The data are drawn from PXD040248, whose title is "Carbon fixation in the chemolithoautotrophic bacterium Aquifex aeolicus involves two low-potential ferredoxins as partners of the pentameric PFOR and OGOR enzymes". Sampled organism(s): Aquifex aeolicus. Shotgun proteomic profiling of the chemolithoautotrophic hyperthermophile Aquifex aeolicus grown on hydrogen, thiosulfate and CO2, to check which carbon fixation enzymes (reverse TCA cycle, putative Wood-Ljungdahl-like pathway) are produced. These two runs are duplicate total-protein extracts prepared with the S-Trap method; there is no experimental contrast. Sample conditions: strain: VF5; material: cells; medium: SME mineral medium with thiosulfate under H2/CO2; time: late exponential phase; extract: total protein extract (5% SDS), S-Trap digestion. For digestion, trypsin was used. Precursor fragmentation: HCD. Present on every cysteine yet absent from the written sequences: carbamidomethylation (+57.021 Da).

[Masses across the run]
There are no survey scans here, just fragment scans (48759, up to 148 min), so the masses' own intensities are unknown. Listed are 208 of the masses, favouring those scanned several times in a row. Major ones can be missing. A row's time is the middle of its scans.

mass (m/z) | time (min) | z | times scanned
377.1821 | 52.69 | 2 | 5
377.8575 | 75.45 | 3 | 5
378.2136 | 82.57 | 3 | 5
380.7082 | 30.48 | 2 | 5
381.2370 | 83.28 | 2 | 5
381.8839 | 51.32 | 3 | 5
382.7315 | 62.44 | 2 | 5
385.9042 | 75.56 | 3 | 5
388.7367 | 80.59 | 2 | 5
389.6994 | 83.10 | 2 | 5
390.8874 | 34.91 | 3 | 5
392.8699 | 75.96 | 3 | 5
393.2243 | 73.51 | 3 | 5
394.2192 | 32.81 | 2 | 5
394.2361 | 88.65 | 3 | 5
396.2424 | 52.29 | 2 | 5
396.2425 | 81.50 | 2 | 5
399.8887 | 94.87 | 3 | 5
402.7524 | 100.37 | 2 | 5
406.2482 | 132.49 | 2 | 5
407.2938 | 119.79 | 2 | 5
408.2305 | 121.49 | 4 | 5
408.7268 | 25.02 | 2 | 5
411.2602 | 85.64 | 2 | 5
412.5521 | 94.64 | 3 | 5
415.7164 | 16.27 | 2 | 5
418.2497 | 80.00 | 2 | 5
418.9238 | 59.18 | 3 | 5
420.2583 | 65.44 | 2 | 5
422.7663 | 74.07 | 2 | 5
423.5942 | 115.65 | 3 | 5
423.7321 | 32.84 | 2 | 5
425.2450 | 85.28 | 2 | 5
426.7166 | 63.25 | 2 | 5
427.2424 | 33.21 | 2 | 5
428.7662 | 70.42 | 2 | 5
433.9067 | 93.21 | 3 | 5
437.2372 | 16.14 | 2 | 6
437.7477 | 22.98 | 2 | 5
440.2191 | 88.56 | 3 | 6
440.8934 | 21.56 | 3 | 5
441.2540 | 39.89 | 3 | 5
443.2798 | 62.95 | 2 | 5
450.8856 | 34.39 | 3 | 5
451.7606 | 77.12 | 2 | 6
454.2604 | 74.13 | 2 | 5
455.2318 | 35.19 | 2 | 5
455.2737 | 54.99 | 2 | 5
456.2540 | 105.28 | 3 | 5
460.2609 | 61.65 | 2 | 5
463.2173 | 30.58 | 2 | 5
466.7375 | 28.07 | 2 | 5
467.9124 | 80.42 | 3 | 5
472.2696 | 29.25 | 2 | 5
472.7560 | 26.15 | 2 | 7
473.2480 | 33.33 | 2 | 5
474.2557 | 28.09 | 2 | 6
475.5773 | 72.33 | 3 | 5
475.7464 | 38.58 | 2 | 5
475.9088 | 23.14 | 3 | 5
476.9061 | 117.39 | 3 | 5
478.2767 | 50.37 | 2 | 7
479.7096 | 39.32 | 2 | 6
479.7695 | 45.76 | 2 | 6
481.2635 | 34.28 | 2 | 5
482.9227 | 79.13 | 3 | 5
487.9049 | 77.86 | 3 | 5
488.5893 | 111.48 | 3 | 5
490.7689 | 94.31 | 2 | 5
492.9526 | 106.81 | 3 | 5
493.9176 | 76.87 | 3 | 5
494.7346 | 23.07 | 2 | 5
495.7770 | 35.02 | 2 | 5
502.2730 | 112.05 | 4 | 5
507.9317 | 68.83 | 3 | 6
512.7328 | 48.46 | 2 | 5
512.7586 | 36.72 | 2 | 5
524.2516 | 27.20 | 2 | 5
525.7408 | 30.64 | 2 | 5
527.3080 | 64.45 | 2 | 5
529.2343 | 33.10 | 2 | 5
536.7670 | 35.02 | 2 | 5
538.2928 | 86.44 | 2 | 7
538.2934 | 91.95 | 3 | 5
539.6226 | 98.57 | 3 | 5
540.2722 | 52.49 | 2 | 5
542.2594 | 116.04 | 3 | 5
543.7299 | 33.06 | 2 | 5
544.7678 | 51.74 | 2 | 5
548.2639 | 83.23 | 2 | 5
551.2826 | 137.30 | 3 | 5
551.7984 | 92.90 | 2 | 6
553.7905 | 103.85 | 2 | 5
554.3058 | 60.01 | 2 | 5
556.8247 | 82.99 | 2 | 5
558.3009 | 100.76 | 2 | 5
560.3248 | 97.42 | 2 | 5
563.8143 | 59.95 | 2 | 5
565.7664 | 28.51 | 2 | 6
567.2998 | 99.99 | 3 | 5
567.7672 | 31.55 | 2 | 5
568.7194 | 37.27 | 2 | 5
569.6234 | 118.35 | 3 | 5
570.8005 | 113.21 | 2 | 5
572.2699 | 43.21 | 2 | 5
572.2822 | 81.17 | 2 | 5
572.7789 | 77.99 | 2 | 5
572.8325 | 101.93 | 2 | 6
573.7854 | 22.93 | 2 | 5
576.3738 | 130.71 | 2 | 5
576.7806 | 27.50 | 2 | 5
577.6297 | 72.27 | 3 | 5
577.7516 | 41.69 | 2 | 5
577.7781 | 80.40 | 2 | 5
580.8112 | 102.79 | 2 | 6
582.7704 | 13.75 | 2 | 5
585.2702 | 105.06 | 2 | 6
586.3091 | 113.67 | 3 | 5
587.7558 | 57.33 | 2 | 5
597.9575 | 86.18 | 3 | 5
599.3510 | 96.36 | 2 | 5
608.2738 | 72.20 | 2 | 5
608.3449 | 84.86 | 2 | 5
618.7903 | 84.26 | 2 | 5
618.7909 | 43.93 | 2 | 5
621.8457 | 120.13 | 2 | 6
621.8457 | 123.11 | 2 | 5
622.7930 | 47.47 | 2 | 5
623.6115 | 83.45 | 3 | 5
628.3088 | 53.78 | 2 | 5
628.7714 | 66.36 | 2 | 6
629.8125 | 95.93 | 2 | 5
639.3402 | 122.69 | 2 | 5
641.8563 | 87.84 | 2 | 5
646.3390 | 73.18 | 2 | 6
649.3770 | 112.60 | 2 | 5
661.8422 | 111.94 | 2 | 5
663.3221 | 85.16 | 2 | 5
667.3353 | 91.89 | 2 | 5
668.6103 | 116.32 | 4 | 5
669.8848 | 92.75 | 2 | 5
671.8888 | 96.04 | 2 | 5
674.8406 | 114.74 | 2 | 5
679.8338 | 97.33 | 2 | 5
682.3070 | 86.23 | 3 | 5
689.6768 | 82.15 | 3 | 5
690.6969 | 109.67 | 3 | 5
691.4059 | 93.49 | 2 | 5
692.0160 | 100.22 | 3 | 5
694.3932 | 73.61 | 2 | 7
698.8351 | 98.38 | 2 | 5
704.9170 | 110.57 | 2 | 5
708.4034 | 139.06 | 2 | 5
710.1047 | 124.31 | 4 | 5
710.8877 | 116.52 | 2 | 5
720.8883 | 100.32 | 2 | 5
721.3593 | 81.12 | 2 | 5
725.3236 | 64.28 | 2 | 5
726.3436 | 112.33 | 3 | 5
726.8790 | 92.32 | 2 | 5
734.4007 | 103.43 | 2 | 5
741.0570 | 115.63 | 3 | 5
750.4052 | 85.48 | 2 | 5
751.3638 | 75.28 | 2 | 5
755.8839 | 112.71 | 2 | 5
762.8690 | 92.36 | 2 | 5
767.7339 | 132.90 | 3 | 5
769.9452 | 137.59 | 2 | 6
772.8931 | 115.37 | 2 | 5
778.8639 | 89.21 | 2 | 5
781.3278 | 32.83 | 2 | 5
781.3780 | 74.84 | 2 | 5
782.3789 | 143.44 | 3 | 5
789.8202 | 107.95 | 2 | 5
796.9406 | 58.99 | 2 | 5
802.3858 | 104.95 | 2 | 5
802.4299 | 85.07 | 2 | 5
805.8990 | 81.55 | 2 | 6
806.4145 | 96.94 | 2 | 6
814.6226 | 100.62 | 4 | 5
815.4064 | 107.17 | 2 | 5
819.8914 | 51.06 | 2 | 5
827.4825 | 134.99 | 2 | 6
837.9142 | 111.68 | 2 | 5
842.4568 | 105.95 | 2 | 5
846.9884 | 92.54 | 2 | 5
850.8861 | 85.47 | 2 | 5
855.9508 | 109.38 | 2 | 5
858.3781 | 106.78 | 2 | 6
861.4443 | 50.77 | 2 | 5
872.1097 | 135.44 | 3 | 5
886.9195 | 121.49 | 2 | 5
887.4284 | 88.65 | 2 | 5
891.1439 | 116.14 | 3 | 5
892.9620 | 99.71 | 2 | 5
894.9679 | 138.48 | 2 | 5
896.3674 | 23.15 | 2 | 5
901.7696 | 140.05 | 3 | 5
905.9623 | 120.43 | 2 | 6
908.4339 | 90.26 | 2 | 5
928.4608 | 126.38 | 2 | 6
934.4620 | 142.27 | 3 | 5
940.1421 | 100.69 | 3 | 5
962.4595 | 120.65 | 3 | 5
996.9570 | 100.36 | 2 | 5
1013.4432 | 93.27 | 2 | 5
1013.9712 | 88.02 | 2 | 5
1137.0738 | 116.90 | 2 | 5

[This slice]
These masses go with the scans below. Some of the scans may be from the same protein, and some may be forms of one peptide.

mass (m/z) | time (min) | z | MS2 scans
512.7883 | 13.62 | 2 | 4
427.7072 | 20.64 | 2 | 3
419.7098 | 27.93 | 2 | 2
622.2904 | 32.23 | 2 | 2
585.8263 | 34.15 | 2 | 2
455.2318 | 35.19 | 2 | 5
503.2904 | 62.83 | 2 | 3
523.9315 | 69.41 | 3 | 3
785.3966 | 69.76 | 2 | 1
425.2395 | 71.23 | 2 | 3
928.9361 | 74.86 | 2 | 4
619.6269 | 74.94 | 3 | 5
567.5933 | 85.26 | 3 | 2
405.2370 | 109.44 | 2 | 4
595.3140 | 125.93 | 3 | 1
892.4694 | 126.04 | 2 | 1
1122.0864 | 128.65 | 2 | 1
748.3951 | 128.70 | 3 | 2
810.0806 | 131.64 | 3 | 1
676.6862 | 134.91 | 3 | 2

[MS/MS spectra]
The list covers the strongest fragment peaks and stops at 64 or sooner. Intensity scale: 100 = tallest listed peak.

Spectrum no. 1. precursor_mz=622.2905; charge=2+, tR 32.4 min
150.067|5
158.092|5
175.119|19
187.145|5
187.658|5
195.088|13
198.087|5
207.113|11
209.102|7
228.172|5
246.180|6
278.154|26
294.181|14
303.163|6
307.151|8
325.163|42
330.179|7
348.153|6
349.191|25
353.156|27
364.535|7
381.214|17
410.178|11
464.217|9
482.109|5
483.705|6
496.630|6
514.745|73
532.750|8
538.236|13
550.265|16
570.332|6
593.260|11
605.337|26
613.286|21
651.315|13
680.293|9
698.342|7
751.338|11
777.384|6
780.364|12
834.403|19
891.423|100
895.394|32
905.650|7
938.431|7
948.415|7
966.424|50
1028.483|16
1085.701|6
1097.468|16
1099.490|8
Candidates, best first:
* GSAHGGALEDAMK: 0.99
Source protein: citrate synthase (unknown stereospecificity) (gltA, O66541)
Fragment annotation:
891.42 y9
514.75 y10(2+)
966.42 b11
325.16 a4
895.39 b10
353.16 b4
278.15 y2
349.19 y3
613.29 precursor-H2O(2+)
834.40 y8
1028.48 y10
550.27 y11(2+)
1097.47 b12
538.24 b7
195.09 int(HG)
651.32 b8
780.36 b9
410.18 b5
593.26 y5
464.22 y4
938.43 a11
209.10 int(AH)
948.42 b11-H2O
777.38 y7
198.09 b3-H2O

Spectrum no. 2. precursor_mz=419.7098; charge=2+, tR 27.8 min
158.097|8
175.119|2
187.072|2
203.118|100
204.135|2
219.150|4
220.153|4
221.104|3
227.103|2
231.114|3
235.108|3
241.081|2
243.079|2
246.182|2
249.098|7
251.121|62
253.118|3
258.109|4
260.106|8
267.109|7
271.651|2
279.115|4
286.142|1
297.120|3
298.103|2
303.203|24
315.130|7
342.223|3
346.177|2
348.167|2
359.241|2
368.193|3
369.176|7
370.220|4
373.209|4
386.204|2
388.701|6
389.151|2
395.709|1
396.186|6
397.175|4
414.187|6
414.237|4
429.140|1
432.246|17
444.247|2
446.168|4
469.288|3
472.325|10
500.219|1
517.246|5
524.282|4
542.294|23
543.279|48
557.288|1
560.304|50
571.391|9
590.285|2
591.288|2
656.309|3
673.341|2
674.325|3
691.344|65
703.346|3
Candidates, best first:
* FMQEGVK: 0.99
Source protein: citrate synthase (unknown stereospecificity) (gltA, O66541)
Fragment annotation:
691.34 y6
251.12 a2
560.30 y5
543.28 y5-NH3
303.20 y3
542.29 y5-H2O
432.25 y4
260.11 int(MQ)
315.13 int(QEG)
279.12 b2
446.17 int(MQEG)
414.24 y4-H2O
258.11 int(QE)
297.12 int(QEG-H2O)
246.18 y2
346.18 y6(2+)
187.07 int(EG)
271.65 y5-H2O(2+)
389.15 int(MQE)
673.34 y6-H2O
286.14 int(EGV)

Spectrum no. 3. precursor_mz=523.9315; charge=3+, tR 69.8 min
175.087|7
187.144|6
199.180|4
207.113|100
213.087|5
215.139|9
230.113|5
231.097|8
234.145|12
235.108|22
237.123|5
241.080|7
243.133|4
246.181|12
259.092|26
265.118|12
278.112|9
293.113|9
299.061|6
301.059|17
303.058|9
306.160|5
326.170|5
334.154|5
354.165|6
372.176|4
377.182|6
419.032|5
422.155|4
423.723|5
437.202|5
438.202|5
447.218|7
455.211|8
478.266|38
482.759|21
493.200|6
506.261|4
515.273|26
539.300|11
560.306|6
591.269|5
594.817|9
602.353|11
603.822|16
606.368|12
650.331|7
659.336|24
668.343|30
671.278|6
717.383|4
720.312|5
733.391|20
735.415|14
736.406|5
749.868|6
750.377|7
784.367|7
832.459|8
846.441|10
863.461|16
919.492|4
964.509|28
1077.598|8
Candidates, best first:
* AYEELTQEKPFSK: 0.99
Source protein: citrate synthase (unknown stereospecificity) (gltA, O66541)
Fragment annotation:
207.11 a2
478.27 y4
668.34 y11(2+)
964.51 y8
259.09 int(EE)
659.34 y11-H2O(2+)
235.11 b2
482.76 y8(2+)
603.82 y10(2+)
863.46 y7
265.12 int(YE-CO)
234.15 y2
539.30 y9(2+)
846.44 y7-NH3
594.82 y10-H2O(2+)
215.14 int(LT)
293.11 int(YE)
1077.60 y9
231.10 int(EE-CO)
241.08 int(EE-H2O)
749.87 y12(2+)
187.14 int(LT-CO)
354.17 int(EEL-H2O)
423.72 y7-NH3(2+)
230.11 int(TQ)
422.16 int(YEE)
243.13 int(EL)
372.18 int(EEL)

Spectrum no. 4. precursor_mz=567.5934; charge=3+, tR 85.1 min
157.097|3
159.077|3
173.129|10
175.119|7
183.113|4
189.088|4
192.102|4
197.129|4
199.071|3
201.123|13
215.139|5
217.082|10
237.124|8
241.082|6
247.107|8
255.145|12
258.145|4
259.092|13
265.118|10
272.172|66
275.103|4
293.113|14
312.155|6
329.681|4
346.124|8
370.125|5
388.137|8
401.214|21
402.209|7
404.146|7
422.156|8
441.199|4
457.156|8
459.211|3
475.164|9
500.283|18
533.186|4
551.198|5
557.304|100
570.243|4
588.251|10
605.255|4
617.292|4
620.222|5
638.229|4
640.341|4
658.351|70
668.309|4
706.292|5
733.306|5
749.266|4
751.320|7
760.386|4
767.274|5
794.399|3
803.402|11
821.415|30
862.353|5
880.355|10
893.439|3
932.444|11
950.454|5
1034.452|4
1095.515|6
Candidates, best first:
* LSEEEYEYTGVEPR: 0.99
Source protein: citrate synthase (unknown stereospecificity) (gltA, O66541)
Fragment annotation:
557.30 y5
658.35 y6
272.17 y2
821.42 y7
401.21 y3
500.28 y4
293.11 int(EY)
201.12 b2
259.09 int(EE)
255.15 y2-NH3
932.44 y8-H2O
803.40 y7-H2O
173.13 a2
880.36 b7
265.12 int(YT)
588.25 b5
217.08 int(SE)
475.16 int(SEEE)
422.16 int(EEY)
237.12 int(YT-CO)
388.14 int(EEE)
346.12 int(SEE)
247.11 int(YT-H2O)
404.15 int(EEY-H2O)
175.12 y1
751.32 b6
402.21 y7-H2O(2+)
312.16 b3-H2O
1095.52 y9-H2O
241.08 int(EE-H2O)
370.13 int(EEE-H2O)
862.35 b7-H2O
551.20 int(EEEY)
950.45 y8
733.31 b6-H2O
329.68 y6(2+)
275.10 int(EY-H2O)
570.24 b5-H2O
183.11 b2-H2O
640.34 y6-H2O
441.20 b4-H2O
258.15 int(TGV)
189.09 int(SE-CO)
199.07 int(SE-H2O)
459.21 b4
157.10 int(GV)
159.08 int(TG)

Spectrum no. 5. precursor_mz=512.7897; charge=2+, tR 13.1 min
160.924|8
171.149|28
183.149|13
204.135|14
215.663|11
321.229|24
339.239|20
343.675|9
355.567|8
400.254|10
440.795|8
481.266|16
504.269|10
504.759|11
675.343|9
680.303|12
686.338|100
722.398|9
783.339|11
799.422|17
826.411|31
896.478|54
Candidates, best first:
* KPIPGYGHR: 0.90
Source protein: citrate synthase (unknown stereospecificity) (gltA, O66541)
Fragment annotation:
686.34 y6
896.48 y8
321.23 b3-H2O
339.24 b3
799.42 y7
504.27 precursor-NH3(2+)
343.68 y6(2+)

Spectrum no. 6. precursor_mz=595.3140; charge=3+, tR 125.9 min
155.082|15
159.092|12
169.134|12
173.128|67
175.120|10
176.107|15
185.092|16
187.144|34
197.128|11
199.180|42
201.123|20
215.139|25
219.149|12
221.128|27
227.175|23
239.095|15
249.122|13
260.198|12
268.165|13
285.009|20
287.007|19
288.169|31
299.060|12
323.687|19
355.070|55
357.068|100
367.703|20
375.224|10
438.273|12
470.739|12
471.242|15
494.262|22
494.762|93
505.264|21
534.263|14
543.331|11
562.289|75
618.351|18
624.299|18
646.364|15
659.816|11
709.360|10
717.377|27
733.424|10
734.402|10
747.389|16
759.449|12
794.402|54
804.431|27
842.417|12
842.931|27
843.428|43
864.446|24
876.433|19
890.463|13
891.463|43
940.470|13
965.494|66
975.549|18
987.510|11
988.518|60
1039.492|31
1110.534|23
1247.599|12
Candidates, best first:
* VPGLVAHAYEELTQEK: 0.99
Source protein: citrate synthase (unknown stereospecificity) (gltA, O66541)
Fragment annotation:
562.29 y15(3+)
794.40 y14(2+)
843.43 y15(2+) 13C
1039.49 y8
842.93 y15(2+)
1110.53 y9
505.26 y4
876.43 y7
624.30 y10(2+)
618.35 y5
747.39 y6
169.13 a2
1247.60 y10
659.82 y11(2+)
197.13 b2
709.36 y12(2+)

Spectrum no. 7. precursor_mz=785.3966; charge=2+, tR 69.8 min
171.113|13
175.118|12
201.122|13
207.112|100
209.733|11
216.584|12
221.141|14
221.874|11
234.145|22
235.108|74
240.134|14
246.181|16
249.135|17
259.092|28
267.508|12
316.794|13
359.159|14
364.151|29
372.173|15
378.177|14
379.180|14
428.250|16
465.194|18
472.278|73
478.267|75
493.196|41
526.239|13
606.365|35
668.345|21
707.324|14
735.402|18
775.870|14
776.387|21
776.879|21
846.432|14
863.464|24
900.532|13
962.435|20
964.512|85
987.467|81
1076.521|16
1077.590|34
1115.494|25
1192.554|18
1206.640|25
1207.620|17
Same neutral mass as scan 3, in a different charge state and at about the same time. Recurring here: scan 3's b2, y2, y4, y7, y8, y9 and y11(2+).
Candidates, best first:
* AYEELTQEKPFSK: 0.99
Source protein: citrate synthase (unknown stereospecificity) (gltA, O66541)
Fragment annotation:
207.11 a2
964.51 y8
478.27 y4
235.11 b2
493.20 b4
606.37 y5
1077.59 y9
364.15 b3
259.09 int(EE)
1206.64 y10
863.46 y7
234.15 y2
776.39 precursor-H2O(2+)
776.88 precursor-NH3(2+)
668.35 y11(2+)
735.40 y6
846.43 y7-NH3
707.32 b6
359.16 int(TQE)

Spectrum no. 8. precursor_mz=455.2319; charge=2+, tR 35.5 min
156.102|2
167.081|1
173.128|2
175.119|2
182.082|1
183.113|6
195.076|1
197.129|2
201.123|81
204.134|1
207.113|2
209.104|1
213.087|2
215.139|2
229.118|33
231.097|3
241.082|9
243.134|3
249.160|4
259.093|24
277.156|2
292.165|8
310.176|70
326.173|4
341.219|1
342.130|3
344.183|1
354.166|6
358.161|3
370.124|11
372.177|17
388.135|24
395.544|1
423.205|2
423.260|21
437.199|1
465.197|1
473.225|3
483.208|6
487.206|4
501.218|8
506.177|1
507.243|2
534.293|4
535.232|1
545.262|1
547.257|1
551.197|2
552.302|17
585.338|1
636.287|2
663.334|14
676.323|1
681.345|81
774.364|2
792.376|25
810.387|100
Candidates, best first:
* VEEEIYK: 0.99
Source protein: citrate synthase (unknown stereospecificity) (gltA, O66541)
Fragment annotation:
810.39 y6
201.12 a2
681.35 y5
310.18 y2
229.12 b2
792.38 y6-H2O
388.14 int(EEE)
259.09 int(EE)
423.26 y3
372.18 int(EEI)
552.30 y4
663.33 y5-H2O
370.12 int(EEE-H2O)
241.08 int(EE-H2O)
501.22 int(EEEI)
292.17 y2-H2O
354.17 int(EEI-H2O)
249.16 int(IY-CO)
487.21 b4
534.29 y4-H2O
358.16 b3
243.13 int(EI)
231.10 int(EE-CO)
277.16 int(IY)
215.14 int(EI-CO)

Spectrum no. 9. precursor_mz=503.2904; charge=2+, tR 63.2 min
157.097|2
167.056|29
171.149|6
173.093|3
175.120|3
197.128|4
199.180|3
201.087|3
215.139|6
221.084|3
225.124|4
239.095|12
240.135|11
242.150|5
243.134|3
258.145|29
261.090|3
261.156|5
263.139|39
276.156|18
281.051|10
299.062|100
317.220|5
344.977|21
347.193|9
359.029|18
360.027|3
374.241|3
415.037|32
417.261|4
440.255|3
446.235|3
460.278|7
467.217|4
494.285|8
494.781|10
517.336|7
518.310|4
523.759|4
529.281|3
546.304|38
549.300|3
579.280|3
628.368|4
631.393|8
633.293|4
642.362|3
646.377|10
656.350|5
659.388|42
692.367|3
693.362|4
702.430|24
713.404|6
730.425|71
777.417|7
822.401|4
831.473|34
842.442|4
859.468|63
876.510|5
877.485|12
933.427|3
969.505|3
Candidates, best first:
* RLFELAEK: 0.99
Source protein: citrate synthase (unknown stereospecificity) (gltA, O66541)
Fragment annotation:
730.43 b6
859.47 b7
659.39 b5
546.30 b4
831.47 a7
258.15 y2-H2O
702.43 a6
276.16 y2
494.78 precursor-NH3(2+)
347.19 y3
631.39 a5
494.29 precursor-H2O(2+)
460.28 y4
215.14 int(EL-CO)
713.40 b6-NH3
417.26 b3
225.12 int(EL-H2O)
842.44 b7-NH3
518.31 a4
201.09 int(AE)
173.09 int(AE-CO)
642.36 b5-NH3
243.13 int(EL)
529.28 b4-NH3
Probable second peptide in the scan: ETMESIGLK, charge 2, m/z 504.26; its peaks: y3 317.22, y5 517.34, y6 646.38, y7 777.42

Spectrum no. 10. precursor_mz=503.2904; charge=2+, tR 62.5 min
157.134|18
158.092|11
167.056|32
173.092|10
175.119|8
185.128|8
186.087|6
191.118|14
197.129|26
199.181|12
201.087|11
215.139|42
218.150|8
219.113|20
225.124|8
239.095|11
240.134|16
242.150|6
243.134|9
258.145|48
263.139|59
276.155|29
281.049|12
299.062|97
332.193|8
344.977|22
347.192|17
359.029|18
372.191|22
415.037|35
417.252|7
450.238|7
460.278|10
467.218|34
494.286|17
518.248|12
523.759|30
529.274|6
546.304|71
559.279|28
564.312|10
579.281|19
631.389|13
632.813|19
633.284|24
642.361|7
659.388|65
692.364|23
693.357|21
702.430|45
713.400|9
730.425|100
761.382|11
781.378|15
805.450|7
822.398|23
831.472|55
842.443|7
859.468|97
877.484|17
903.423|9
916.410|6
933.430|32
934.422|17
Same precursor as scan 9. Shared peaks include scan 9's b4, b5, b6, b7, y2, y3 and y4.
Candidates, best first:
* RLFELAEK: 0.99
Source protein: citrate synthase (unknown stereospecificity) (gltA, O66541)
Fragment annotation:
730.43 b6
859.47 b7
546.30 b4
659.39 b5
831.47 a7
258.15 y2-H2O
702.43 a6
276.16 y2
494.29 precursor-H2O(2+)
347.19 y3
631.39 a5
460.28 y4
713.40 b6-NH3
842.44 b7-NH3
642.36 b5-NH3
529.27 b4-NH3
Probable second peptide in the scan: EIFAIGDKDGENAK, charge 3, m/z 502.92; its peaks: y2 218.15, b2 243.13, y3 332.19, y6 633.28, y7 761.38, y9 933.43

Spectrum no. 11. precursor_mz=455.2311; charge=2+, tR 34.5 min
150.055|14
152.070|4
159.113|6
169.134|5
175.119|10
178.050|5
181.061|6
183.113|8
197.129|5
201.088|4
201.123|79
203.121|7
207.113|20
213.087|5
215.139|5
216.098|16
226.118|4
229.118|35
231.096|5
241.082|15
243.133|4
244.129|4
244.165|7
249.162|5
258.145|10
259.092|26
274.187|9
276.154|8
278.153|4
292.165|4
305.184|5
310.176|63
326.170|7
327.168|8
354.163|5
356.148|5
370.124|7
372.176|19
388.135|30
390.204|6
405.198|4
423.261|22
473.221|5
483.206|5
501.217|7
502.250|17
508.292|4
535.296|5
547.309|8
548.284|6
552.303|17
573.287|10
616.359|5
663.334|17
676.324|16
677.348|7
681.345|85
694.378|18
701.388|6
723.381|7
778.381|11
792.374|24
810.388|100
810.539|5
The same precursor as scan 8. Shared peaks include scan 8's b2, y2, y3, y4, y5 and y6.
Candidates, best first:
* VEEEIYK: 0.99
Source protein: citrate synthase (unknown stereospecificity) (gltA, O66541)
Fragment annotation:
810.39 y6
681.35 y5
201.12 a2
310.18 y2
229.12 b2
388.14 int(EEE)
259.09 int(EE)
792.37 y6-H2O
423.26 y3
372.18 int(EEI)
663.33 y5-H2O
552.30 y4
241.08 int(EE-H2O)
370.12 int(EEE-H2O)
501.22 int(EEEI)
215.14 int(EI-CO)
231.10 int(EE-CO)
243.13 int(EI)
292.17 y2-H2O

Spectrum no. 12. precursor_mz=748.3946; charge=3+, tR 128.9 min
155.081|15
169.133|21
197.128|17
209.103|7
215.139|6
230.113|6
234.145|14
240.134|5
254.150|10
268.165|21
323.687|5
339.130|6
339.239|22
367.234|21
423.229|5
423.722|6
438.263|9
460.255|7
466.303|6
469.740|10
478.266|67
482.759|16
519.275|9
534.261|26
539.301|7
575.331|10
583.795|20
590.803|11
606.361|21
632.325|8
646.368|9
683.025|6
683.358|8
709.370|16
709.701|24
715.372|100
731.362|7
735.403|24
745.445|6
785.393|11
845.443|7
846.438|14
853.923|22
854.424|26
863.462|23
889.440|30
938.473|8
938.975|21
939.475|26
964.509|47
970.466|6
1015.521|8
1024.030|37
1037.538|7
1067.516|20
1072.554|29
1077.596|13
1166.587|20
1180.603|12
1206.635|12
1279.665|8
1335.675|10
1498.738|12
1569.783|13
Relative to scan 6, this peptide measures about 459.24 Da heavier. The peaks in common include scan 6's b2. Shifted by that mass: that scan's y4 to 964.51 (y8 here), y5 to 1077.60 (y9 here), y6 to 1206.64 (y10 here), y7 to 1335.68 (y11 here), y8 to 1498.74 (y12 here).
Candidates, best first:
* VPGLVAHAYEELTQEKPFSK: 0.99
Source protein: citrate synthase (unknown stereospecificity) (gltA, O66541)
Fragment annotation:
715.37 y19(3+)
478.27 y4
964.51 y8
1024.03 y18(2+)
889.44 y15(2+)
1072.55 y19(2+)
939.48 y16(2+) 13C
854.42 y14(2+) 13C
735.40 y6
863.46 y7
853.92 y14(2+)
339.24 a4
606.36 y5
268.17 int(PGL)
169.13 a2
938.98 y16(2+)
367.23 b4
583.80 b11(2+)
1166.59 b11
197.13 b2
482.76 y8(2+)
155.08 int(PG)
234.15 y2
846.44 y7-NH3
1077.60 y9
1569.78 y13
1206.64 y10
1498.74 y12
785.39 y13(2+)
1335.68 y11
575.33 int(PGLVAH)
254.15 b3
519.28 b10(2+)
683.36 y18(3+) 13C
1279.67 b12
1015.52 y18-NH3(2+)
209.10 int(AH)
1037.54 b10
460.26 y4-H2O
539.30 y9(2+)
466.30 b5
423.72 y7-NH3(2+)
683.03 y18(3+)
230.11 int(TQ)
215.14 int(LT)
423.23 y7-H2O(2+)

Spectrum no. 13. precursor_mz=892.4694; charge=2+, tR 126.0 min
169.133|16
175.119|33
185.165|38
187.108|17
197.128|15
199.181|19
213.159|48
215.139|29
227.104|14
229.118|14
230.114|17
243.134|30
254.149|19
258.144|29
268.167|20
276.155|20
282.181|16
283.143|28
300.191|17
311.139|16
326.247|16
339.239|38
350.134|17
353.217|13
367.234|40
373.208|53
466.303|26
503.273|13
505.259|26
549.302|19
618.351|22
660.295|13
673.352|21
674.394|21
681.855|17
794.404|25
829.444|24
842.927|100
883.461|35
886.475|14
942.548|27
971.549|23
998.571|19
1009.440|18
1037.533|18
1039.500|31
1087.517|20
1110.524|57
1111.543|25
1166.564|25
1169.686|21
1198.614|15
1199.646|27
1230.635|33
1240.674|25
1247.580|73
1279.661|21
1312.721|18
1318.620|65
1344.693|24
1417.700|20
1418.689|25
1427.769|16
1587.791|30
The same neutral mass as scan 6, in a different charge state and at about the same time. The peaks in common include that scan's b2, y4, y5, y8, y9, y10, y14(2+) and y15(2+).
Candidates, best first:
* VPGLVAHAYEELTQEK: 0.90
Source protein: citrate synthase (unknown stereospecificity) (gltA, O66541)
Fragment annotation:
842.93 y15(2+)
1247.58 y10
1318.62 y11
1110.52 y9
213.16 int(LV)
367.23 b4
185.17 int(LV-CO)
339.24 a4
883.46 precursor-H2O(2+)
1039.50 y8
243.13 int(EL)
1587.79 y14
258.14 y2-H2O
215.14 int(LT)
466.30 b5
505.26 y4
1166.56 b11
794.40 y14(2+)
618.35 y5
674.39 b7
1279.66 b12
1417.70 y12
268.17 int(PGL)
276.16 y2
254.15 b3
1037.53 b10
681.86 b13-H2O(2+)
230.11 int(TQ)
169.13 a2
197.13 b2

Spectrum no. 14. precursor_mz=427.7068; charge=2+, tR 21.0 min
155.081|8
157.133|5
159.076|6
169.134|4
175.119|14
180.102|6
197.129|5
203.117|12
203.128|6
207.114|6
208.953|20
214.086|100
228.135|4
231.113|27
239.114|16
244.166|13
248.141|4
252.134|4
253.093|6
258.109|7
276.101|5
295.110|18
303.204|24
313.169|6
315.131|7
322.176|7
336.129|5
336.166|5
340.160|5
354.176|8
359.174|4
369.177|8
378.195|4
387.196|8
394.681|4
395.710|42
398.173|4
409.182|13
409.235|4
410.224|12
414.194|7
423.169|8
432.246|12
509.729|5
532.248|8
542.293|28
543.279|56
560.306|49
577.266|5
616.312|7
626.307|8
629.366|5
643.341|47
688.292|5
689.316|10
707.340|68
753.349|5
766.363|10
Compared with scan 2, the neutral mass is about 15.99 Da heavier. The peaks in common include scan 2's y3, y4 and y5. Moved by the same mass, divided by the ion's charge: that scan's b2 to 295.11, y6 to 707.34, y6(2+) to 354.18.
Candidates, best first:
* FM(+15.99)QEGVK: 0.99
Source protein: citrate synthase (unknown stereospecificity) (gltA, O66541)
Fragment annotation:
707.34 y6
543.28 y5-NH3
560.31 y5
643.34 y6-CH4SO
395.71 precursor-CH4SO(2+)
542.29 y5-H2O
231.11 b2-CH4SO
303.20 y3
295.11 b2
432.25 y4
423.17 b3
354.18 y6(2+)
315.13 int(QEG)
322.18 y6-CH4SO(2+)
359.17 b3-CH4SO

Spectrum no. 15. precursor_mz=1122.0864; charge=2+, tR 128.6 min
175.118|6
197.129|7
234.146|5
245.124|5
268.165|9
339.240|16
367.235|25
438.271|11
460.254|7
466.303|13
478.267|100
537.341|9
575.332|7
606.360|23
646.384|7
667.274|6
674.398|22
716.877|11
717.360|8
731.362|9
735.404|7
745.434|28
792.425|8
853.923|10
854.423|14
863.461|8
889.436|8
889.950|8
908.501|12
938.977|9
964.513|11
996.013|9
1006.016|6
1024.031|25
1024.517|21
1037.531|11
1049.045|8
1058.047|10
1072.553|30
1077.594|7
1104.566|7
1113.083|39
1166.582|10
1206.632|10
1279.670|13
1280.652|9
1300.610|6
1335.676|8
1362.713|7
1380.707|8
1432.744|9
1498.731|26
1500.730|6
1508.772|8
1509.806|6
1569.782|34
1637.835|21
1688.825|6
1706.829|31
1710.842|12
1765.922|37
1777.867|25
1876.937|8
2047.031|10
The same neutral mass as scan 12, in a different charge state and at about the same time. Shared peaks include scan 12's y11, y12, y13, y14(2+), y15(2+), y16(2+), y18(2+) and y19(2+).
Candidates, best first:
* VPGLVAHAYEELTQEKPFSK: 0.99
Source protein: citrate synthase (unknown stereospecificity) (gltA, O66541)
Fragment annotation:
478.27 y4
1113.08 precursor-H2O(2+)
1765.92 b16
1569.78 y13
1706.83 y14
1072.55 y19(2+)
745.43 b8
1498.73 y12
367.24 b4
1777.87 y15
1024.03 y18(2+)
606.36 y5
674.40 b7
1637.84 b15
339.24 a4
854.42 y14(2+) 13C
466.30 b5
1279.67 b12
908.50 b9
1037.53 b10
438.27 int(PGLVA)
964.51 y8
853.92 y14(2+)
1206.63 y10
2047.03 y18
1166.58 b11
938.98 y16(2+)
268.17 int(PGL)
537.34 b6
1380.71 b13
1335.68 y11
1876.94 y16
889.44 y15(2+)
1049.05 b19(2+)
1508.77 b14
863.46 y7
575.33 int(PGLVAH)
1077.59 y9
460.25 y4-H2O
1362.71 b13-H2O
197.13 b2
735.40 y6
1688.83 y14-H2O
234.15 y2

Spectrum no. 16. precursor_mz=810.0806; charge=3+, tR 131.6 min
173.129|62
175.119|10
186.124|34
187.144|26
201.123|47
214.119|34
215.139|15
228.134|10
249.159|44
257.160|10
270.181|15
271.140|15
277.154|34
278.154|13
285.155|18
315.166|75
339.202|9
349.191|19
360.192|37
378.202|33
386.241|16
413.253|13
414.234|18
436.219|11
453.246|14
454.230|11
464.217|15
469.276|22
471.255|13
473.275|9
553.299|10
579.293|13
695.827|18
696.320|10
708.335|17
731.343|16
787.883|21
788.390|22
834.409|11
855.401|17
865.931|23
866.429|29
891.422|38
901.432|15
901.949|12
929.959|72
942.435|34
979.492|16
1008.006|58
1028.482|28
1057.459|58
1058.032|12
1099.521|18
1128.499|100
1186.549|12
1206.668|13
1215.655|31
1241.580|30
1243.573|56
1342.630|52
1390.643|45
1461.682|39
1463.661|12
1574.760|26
Relative to scan 1, this peptide measures about 1184.65 Da heavier. The peaks in common include that scan's y2, y3, y4, y8, y9 and y10.
Candidates, best first:
* SLNVGVGAGVLAFGSAHGGALEDAMK: 0.99
Source protein: citrate synthase (unknown stereospecificity) (gltA, O66541)
Fragment annotation:
315.17 b3
929.96 y20(2+)
173.13 a2
1008.01 y22(2+)
1243.57 y13
201.12 b2
1390.64 y14
1461.68 y15
891.42 y9
214.12 int(NV)
186.12 int(NV-CO)
866.43 y18(2+) 13C
1028.48 y10
1574.76 y16
865.93 y18(2+)
788.39 y16(2+) 13C
787.88 y16(2+)
349.19 y3
695.83 y14(2+)
285.16 int(GVGA)
414.23 b4
1099.52 y11
979.49 y21(2+)
386.24 a4
731.34 y15(2+)
270.18 int(GVL)
464.22 y4
271.14 int(NVG)
453.25 b5-H2O
278.15 y2
471.26 b5
1186.55 y12
834.41 y8
454.23 b5-NH3
553.30 b6-NH3
228.13 int(LN)

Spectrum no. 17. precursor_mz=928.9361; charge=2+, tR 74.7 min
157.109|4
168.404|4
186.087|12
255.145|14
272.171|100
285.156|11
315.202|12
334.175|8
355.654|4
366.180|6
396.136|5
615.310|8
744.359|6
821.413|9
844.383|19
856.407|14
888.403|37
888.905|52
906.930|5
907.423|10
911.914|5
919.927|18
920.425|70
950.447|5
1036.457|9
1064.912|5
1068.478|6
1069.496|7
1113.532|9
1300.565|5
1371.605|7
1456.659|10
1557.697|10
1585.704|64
Compared with scan 4, this peptide measures about 156.10 Da heavier. Shared peaks include that scan's y2, y7 and y8. Shifted by that mass: that scan's b4 to 615.31 (b5 here), b5 to 744.36 (b6 here), b6 to 907.42 (b7 here), b7 to 1036.46 (b8 here).
Candidates, best first:
* RLSEEEYEYTGVEPR: 0.99
Source protein: citrate synthase (unknown stereospecificity) (gltA, O66541)
Fragment annotation:
272.17 y2
920.43 precursor-NH3(2+)
1585.70 b13
919.93 precursor-H2O(2+)
255.15 y2-NH3
907.42 b7
1557.70 a13
1456.66 b12
1113.53 y9
1036.46 b8
821.41 y7
615.31 b5
1371.61 y11
744.36 b6
950.45 y8
1300.57 b10
157.11 y1-H2O

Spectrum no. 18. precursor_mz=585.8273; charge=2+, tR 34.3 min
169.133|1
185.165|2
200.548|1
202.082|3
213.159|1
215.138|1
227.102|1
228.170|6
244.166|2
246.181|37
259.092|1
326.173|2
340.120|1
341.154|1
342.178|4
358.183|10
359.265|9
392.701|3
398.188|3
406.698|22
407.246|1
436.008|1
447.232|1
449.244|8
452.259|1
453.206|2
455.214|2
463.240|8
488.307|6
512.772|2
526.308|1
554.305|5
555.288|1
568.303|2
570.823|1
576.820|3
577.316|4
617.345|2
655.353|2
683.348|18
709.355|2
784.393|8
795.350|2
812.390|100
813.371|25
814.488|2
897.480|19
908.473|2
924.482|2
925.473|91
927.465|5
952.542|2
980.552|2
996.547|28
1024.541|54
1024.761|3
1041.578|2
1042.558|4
Candidates, best first:
* SNRPVEEIVK: 0.99
Source protein: citrate synthase (unknown stereospecificity) (gltA, O66541)
Fragment annotation:
812.39 b7
925.47 b8
1024.54 b9
246.18 y2
996.55 a9
406.70 b7(2+)
897.48 a8
683.35 b6
358.18 b3
359.27 y3
463.24 b8(2+)
784.39 a7
228.17 y2-H2O
488.31 y4
554.31 b5
577.32 precursor-NH3(2+)
342.18 b6(2+)
576.82 precursor-H2O(2+)
202.08 b2
398.19 b7-NH3(2+)
512.77 b9(2+)
455.21 int(PVEE)
326.17 int(PVE)
185.17 int(IV-CO)
617.35 y5
655.35 a6
952.54 y8-NH3
341.15 b3-NH3
259.09 int(EE)
526.31 a5
213.16 int(IV)

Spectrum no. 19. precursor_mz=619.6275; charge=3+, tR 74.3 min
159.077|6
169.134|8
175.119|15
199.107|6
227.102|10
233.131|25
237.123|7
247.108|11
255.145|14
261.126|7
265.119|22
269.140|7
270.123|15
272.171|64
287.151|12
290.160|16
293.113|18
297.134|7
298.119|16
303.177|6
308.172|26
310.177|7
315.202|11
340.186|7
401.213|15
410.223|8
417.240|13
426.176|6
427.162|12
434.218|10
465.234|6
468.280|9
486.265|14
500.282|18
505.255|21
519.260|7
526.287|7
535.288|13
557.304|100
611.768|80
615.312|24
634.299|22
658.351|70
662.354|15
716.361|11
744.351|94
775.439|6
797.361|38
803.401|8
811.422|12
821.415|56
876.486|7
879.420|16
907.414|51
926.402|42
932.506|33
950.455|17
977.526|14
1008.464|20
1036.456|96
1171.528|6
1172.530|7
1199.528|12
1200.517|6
The same neutral mass as scan 17, at another charge and at about the same time. Shared peaks include that scan's b5, b6, b7, b8, y2, y7 and y8.
Candidates, best first:
* RLSEEEYEYTGVEPR: 0.99
Source protein: citrate synthase (unknown stereospecificity) (gltA, O66541)
Fragment annotation:
557.30 y5
1036.46 b8
744.35 b6
658.35 y6
272.17 y2
821.42 y7
907.41 b7
615.31 b5
265.12 int(YT)
1008.46 a8
293.11 int(EY)
500.28 y4
950.46 y8
879.42 a7
401.21 y3
175.12 y1
255.15 y2-NH3
486.27 b4
1199.53 b9
716.36 a6
247.11 int(YT-H2O)
227.10 int(EP)
803.40 y7-H2O
237.12 int(YT-CO)
1172.53 a9 13C
199.11 int(EP-CO)
1171.53 a9
159.08 int(TG)

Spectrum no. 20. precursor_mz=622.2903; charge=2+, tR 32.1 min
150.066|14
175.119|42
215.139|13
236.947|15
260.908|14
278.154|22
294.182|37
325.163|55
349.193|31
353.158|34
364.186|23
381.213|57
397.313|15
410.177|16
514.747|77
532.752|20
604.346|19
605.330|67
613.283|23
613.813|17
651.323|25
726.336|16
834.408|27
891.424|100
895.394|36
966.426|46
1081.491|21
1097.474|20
The same precursor as scan 1 and at about the same time. Shared peaks include scan 1's b10, b11, b12, y2, y3, y8, y9 and y10(2+).
Candidates, best first:
* GSAHGGALEDAMK: 0.99
Source protein: citrate synthase (unknown stereospecificity) (gltA, O66541)
Fragment annotation:
891.42 y9
514.75 y10(2+)
325.16 a4
966.43 b11
895.39 b10
353.16 b4
349.19 y3
834.41 y8
651.32 b8
613.28 precursor-H2O(2+)
278.15 y2
1097.47 b12
410.18 b5

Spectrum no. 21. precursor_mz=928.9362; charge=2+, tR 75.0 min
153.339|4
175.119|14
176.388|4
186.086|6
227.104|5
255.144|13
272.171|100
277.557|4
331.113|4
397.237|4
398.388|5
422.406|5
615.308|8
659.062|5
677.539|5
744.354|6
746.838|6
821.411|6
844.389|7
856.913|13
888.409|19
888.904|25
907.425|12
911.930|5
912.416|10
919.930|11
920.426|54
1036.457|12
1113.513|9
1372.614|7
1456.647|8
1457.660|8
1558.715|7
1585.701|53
Same precursor as scan 17 and at about the same time. Shared peaks include scan 17's b6, b7, b8, b12, b13, y2, y7 and y9.
Candidates, best first:
* RLSEEEYEYTGVEPR: 0.99
Source protein: citrate synthase (unknown stereospecificity) (gltA, O66541)
Fragment annotation:
272.17 y2
920.43 precursor-NH3(2+)
1585.70 b13
175.12 y1
255.14 y2-NH3
1036.46 b8
907.43 b7
919.93 precursor-H2O(2+)
1113.51 y9
1457.66 b12 13C
615.31 b5
1456.65 b12
821.41 y7
744.35 b6
227.10 int(EP)

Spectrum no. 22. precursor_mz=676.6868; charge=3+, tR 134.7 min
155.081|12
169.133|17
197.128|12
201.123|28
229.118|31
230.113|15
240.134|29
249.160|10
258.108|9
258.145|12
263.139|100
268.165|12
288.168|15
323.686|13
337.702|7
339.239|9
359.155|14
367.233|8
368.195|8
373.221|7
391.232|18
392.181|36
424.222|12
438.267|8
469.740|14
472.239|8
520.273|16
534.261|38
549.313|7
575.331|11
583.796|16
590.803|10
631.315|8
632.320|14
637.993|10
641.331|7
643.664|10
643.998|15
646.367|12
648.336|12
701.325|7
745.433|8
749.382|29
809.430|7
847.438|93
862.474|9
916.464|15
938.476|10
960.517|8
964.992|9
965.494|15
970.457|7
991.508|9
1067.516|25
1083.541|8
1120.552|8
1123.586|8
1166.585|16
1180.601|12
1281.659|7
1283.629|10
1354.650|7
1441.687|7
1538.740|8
Relative to scan 15, this peptide measures about 215.12 Da lighter. Shared peaks include that scan's b2, b4, b8 and b11. Shifted by that mass: that scan's y4 to 263.14 (y2 here), y5 to 391.23 (y3 here), y6 to 520.27 (y4 here), y7 to 648.34 (y5 here), y8 to 749.38 (y6 here).
Candidates, best first:
* VPGLVAHAYEELTQEKPF: 0.99
Source protein: citrate synthase (unknown stereospecificity) (gltA, O66541)
Fragment annotation:
263.14 y2
749.38 y6
391.23 y3
169.13 a2
583.80 b11(2+)
1166.59 b11
520.27 y4
916.46 y16(2+)
644.00 y17(3+) 13C
965.49 y17(2+) 13C
359.16 int(TQE)
648.34 y5
197.13 b2
268.17 int(PGL)
575.33 int(PGLVAH)
643.66 y17(3+)
964.99 y17(2+)
991.51 y8
862.47 y7
339.24 a4
367.23 b4
472.24 int(ELTQ)
1120.55 y9
745.43 b8
337.70 b7(2+)
373.22 b8(2+)
1354.65 y11

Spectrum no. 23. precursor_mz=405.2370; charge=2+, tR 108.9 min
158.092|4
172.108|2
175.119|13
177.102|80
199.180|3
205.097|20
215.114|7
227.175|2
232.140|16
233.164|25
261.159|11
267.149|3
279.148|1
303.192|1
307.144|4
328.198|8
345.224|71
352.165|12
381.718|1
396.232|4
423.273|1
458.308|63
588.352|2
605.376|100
Candidates, best first:
* GFFIIGR: 0.99
Source protein: citrate synthase (unknown stereospecificity) (gltA, O66541)
Fragment annotation:
605.38 y5
177.10 a2
345.22 y3
458.31 y4
233.16 int(FI-CO)
205.10 b2
232.14 y2
175.12 y1
352.17 b3
261.16 int(FI)
328.20 y3-NH3
215.11 y2-NH3
396.23 precursor-H2O(2+)
158.09 y1-NH3
199.18 int(II-CO)
588.35 y5-NH3
227.18 int(II)
303.19 y5(2+)

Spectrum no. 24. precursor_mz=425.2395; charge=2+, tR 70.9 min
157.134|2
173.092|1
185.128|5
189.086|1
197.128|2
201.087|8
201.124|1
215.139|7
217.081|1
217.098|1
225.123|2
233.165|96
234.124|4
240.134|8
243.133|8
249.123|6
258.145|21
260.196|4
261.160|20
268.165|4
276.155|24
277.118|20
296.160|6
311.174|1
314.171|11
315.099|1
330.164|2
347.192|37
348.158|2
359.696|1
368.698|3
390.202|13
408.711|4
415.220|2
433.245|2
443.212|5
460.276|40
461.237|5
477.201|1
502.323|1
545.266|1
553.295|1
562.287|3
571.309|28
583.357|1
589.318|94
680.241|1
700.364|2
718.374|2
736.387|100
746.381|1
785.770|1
Relative to scan 9, this peptide measures about 156.10 Da lighter. Recurring here: that scan's y2, y3 and y4. Moved by the same mass: that scan's b3 to 261.16 (b2 here), b4 to 390.20 (b3 here).
Candidates, best first:
* LFELAEK: 0.99
Source protein: citrate synthase (unknown stereospecificity) (gltA, O66541)
Fragment annotation:
736.39 y6
233.17 a2
589.32 y5
460.28 y4
347.19 y3
571.31 y5-H2O
276.16 y2
258.15 y2-H2O
261.16 b2
277.12 int(FE)
390.20 b3
314.17 int(ELA)
243.13 int(EL)
201.09 int(AE)
215.14 int(EL-CO)
249.12 int(FE-CO)
296.16 int(ELA-H2O)
443.21 int(ELAE)
461.24 int(FELA)
185.13 int(LA)
368.70 y6(2+)
157.13 int(LA-CO)
718.37 y6-H2O
225.12 int(EL-H2O)
330.16 y3-NH3
173.09 int(AE-CO)
359.70 y6-H2O(2+)

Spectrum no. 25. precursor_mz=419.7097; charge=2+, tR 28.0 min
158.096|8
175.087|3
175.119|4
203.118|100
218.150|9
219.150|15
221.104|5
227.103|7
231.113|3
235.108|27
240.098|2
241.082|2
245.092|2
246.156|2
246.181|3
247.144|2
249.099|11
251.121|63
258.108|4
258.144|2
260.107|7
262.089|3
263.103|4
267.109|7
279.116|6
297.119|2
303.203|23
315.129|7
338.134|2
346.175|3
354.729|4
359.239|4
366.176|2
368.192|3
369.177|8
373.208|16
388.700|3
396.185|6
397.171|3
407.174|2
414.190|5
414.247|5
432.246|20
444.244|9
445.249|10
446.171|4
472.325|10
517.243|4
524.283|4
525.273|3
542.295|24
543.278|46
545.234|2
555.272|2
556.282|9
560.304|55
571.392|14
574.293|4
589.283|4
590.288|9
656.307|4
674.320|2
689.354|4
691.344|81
Same precursor as scan 2 and at about the same time. Recurring here: that scan's b2, y2, y3, y4, y5, y6 and y6(2+).
Candidates, best first:
* FMQEGVK: 0.99
Source protein: citrate synthase (unknown stereospecificity) (gltA, O66541)
Fragment annotation:
691.34 y6
251.12 a2
560.30 y5
543.28 y5-NH3
542.30 y5-H2O
303.20 y3
432.25 y4
260.11 int(MQ)
315.13 int(QEG)
279.12 b2
446.17 int(MQEG)
258.11 int(QE)
246.18 y2
346.18 y6(2+)
240.10 int(QE-H2O)
407.17 b3
674.32 y6-NH3
297.12 int(QEG-H2O)

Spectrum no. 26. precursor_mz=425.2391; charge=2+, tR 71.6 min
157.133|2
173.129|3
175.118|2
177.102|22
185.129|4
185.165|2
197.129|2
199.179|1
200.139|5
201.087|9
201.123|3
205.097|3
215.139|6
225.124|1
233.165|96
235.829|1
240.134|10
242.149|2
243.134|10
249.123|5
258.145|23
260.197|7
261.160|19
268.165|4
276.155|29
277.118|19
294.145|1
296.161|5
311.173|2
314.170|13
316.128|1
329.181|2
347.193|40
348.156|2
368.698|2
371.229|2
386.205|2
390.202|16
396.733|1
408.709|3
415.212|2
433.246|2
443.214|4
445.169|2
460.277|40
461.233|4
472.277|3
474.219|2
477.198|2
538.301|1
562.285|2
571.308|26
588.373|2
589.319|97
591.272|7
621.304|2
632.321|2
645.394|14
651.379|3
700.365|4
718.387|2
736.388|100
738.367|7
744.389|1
Same precursor as scan 24. Shared peaks include that scan's b2, b3, y2, y3, y4, y5, y6 and y6(2+).
Candidates, best first:
* LFELAEK: 0.99
Source protein: citrate synthase (unknown stereospecificity) (gltA, O66541)
Fragment annotation:
736.39 y6
589.32 y5
233.17 a2
347.19 y3
460.28 y4
276.16 y2
571.31 y5-H2O
258.15 y2-H2O
261.16 b2
277.12 int(FE)
390.20 b3
314.17 int(ELA)
243.13 int(EL)
201.09 int(AE)
215.14 int(EL-CO)
249.12 int(FE-CO)
296.16 int(ELA-H2O)
185.13 int(LA)
443.21 int(ELAE)
368.70 y6(2+)
157.13 int(LA-CO)
329.18 y3-H2O
225.12 int(EL-H2O)

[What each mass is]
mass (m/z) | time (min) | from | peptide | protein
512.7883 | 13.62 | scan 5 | KPIPGYGHR | gltA
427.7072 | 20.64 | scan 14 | FM(+15.99)QEGVK | gltA
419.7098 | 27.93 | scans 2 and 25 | FMQEGVK | gltA
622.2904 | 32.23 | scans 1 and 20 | GSAHGGALEDAMK | gltA
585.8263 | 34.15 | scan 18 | SNRPVEEIVK | gltA
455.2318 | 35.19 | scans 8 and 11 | VEEEIYK | gltA
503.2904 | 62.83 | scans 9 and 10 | RLFELAEK | gltA
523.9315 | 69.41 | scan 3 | AYEELTQEKPFSK | gltA
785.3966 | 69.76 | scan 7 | AYEELTQEKPFSK | gltA
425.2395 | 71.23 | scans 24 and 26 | LFELAEK | gltA
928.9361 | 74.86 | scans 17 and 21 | RLSEEEYEYTGVEPR | gltA
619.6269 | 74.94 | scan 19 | RLSEEEYEYTGVEPR | gltA
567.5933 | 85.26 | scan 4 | LSEEEYEYTGVEPR | gltA
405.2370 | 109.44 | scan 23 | GFFIIGR | gltA
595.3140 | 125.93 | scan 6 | VPGLVAHAYEELTQEK | gltA
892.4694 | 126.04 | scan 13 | VPGLVAHAYEELTQEK | gltA
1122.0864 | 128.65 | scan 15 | VPGLVAHAYEELTQEKPFSK | gltA
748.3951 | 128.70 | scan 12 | VPGLVAHAYEELTQEKPFSK | gltA
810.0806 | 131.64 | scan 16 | SLNVGVGAGVLAFGSAHGGALEDAMK | gltA
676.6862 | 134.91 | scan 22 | VPGLVAHAYEELTQEKPF | gltA

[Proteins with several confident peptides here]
- Scans 1, 2, 3, 4, 5, 6, 7, 8, 9, 10, 11, 12, 13, 14, 15, 16, 17, 18, 19, 20, 21, 22, 23, 24, 25 and 26: 15 peptides of citrate synthase (unknown stereospecificity) (gltA, O66541). These scans cover residues 84-126, 133-141, 152-159, 173-179 and 209-250 of its 259 residues.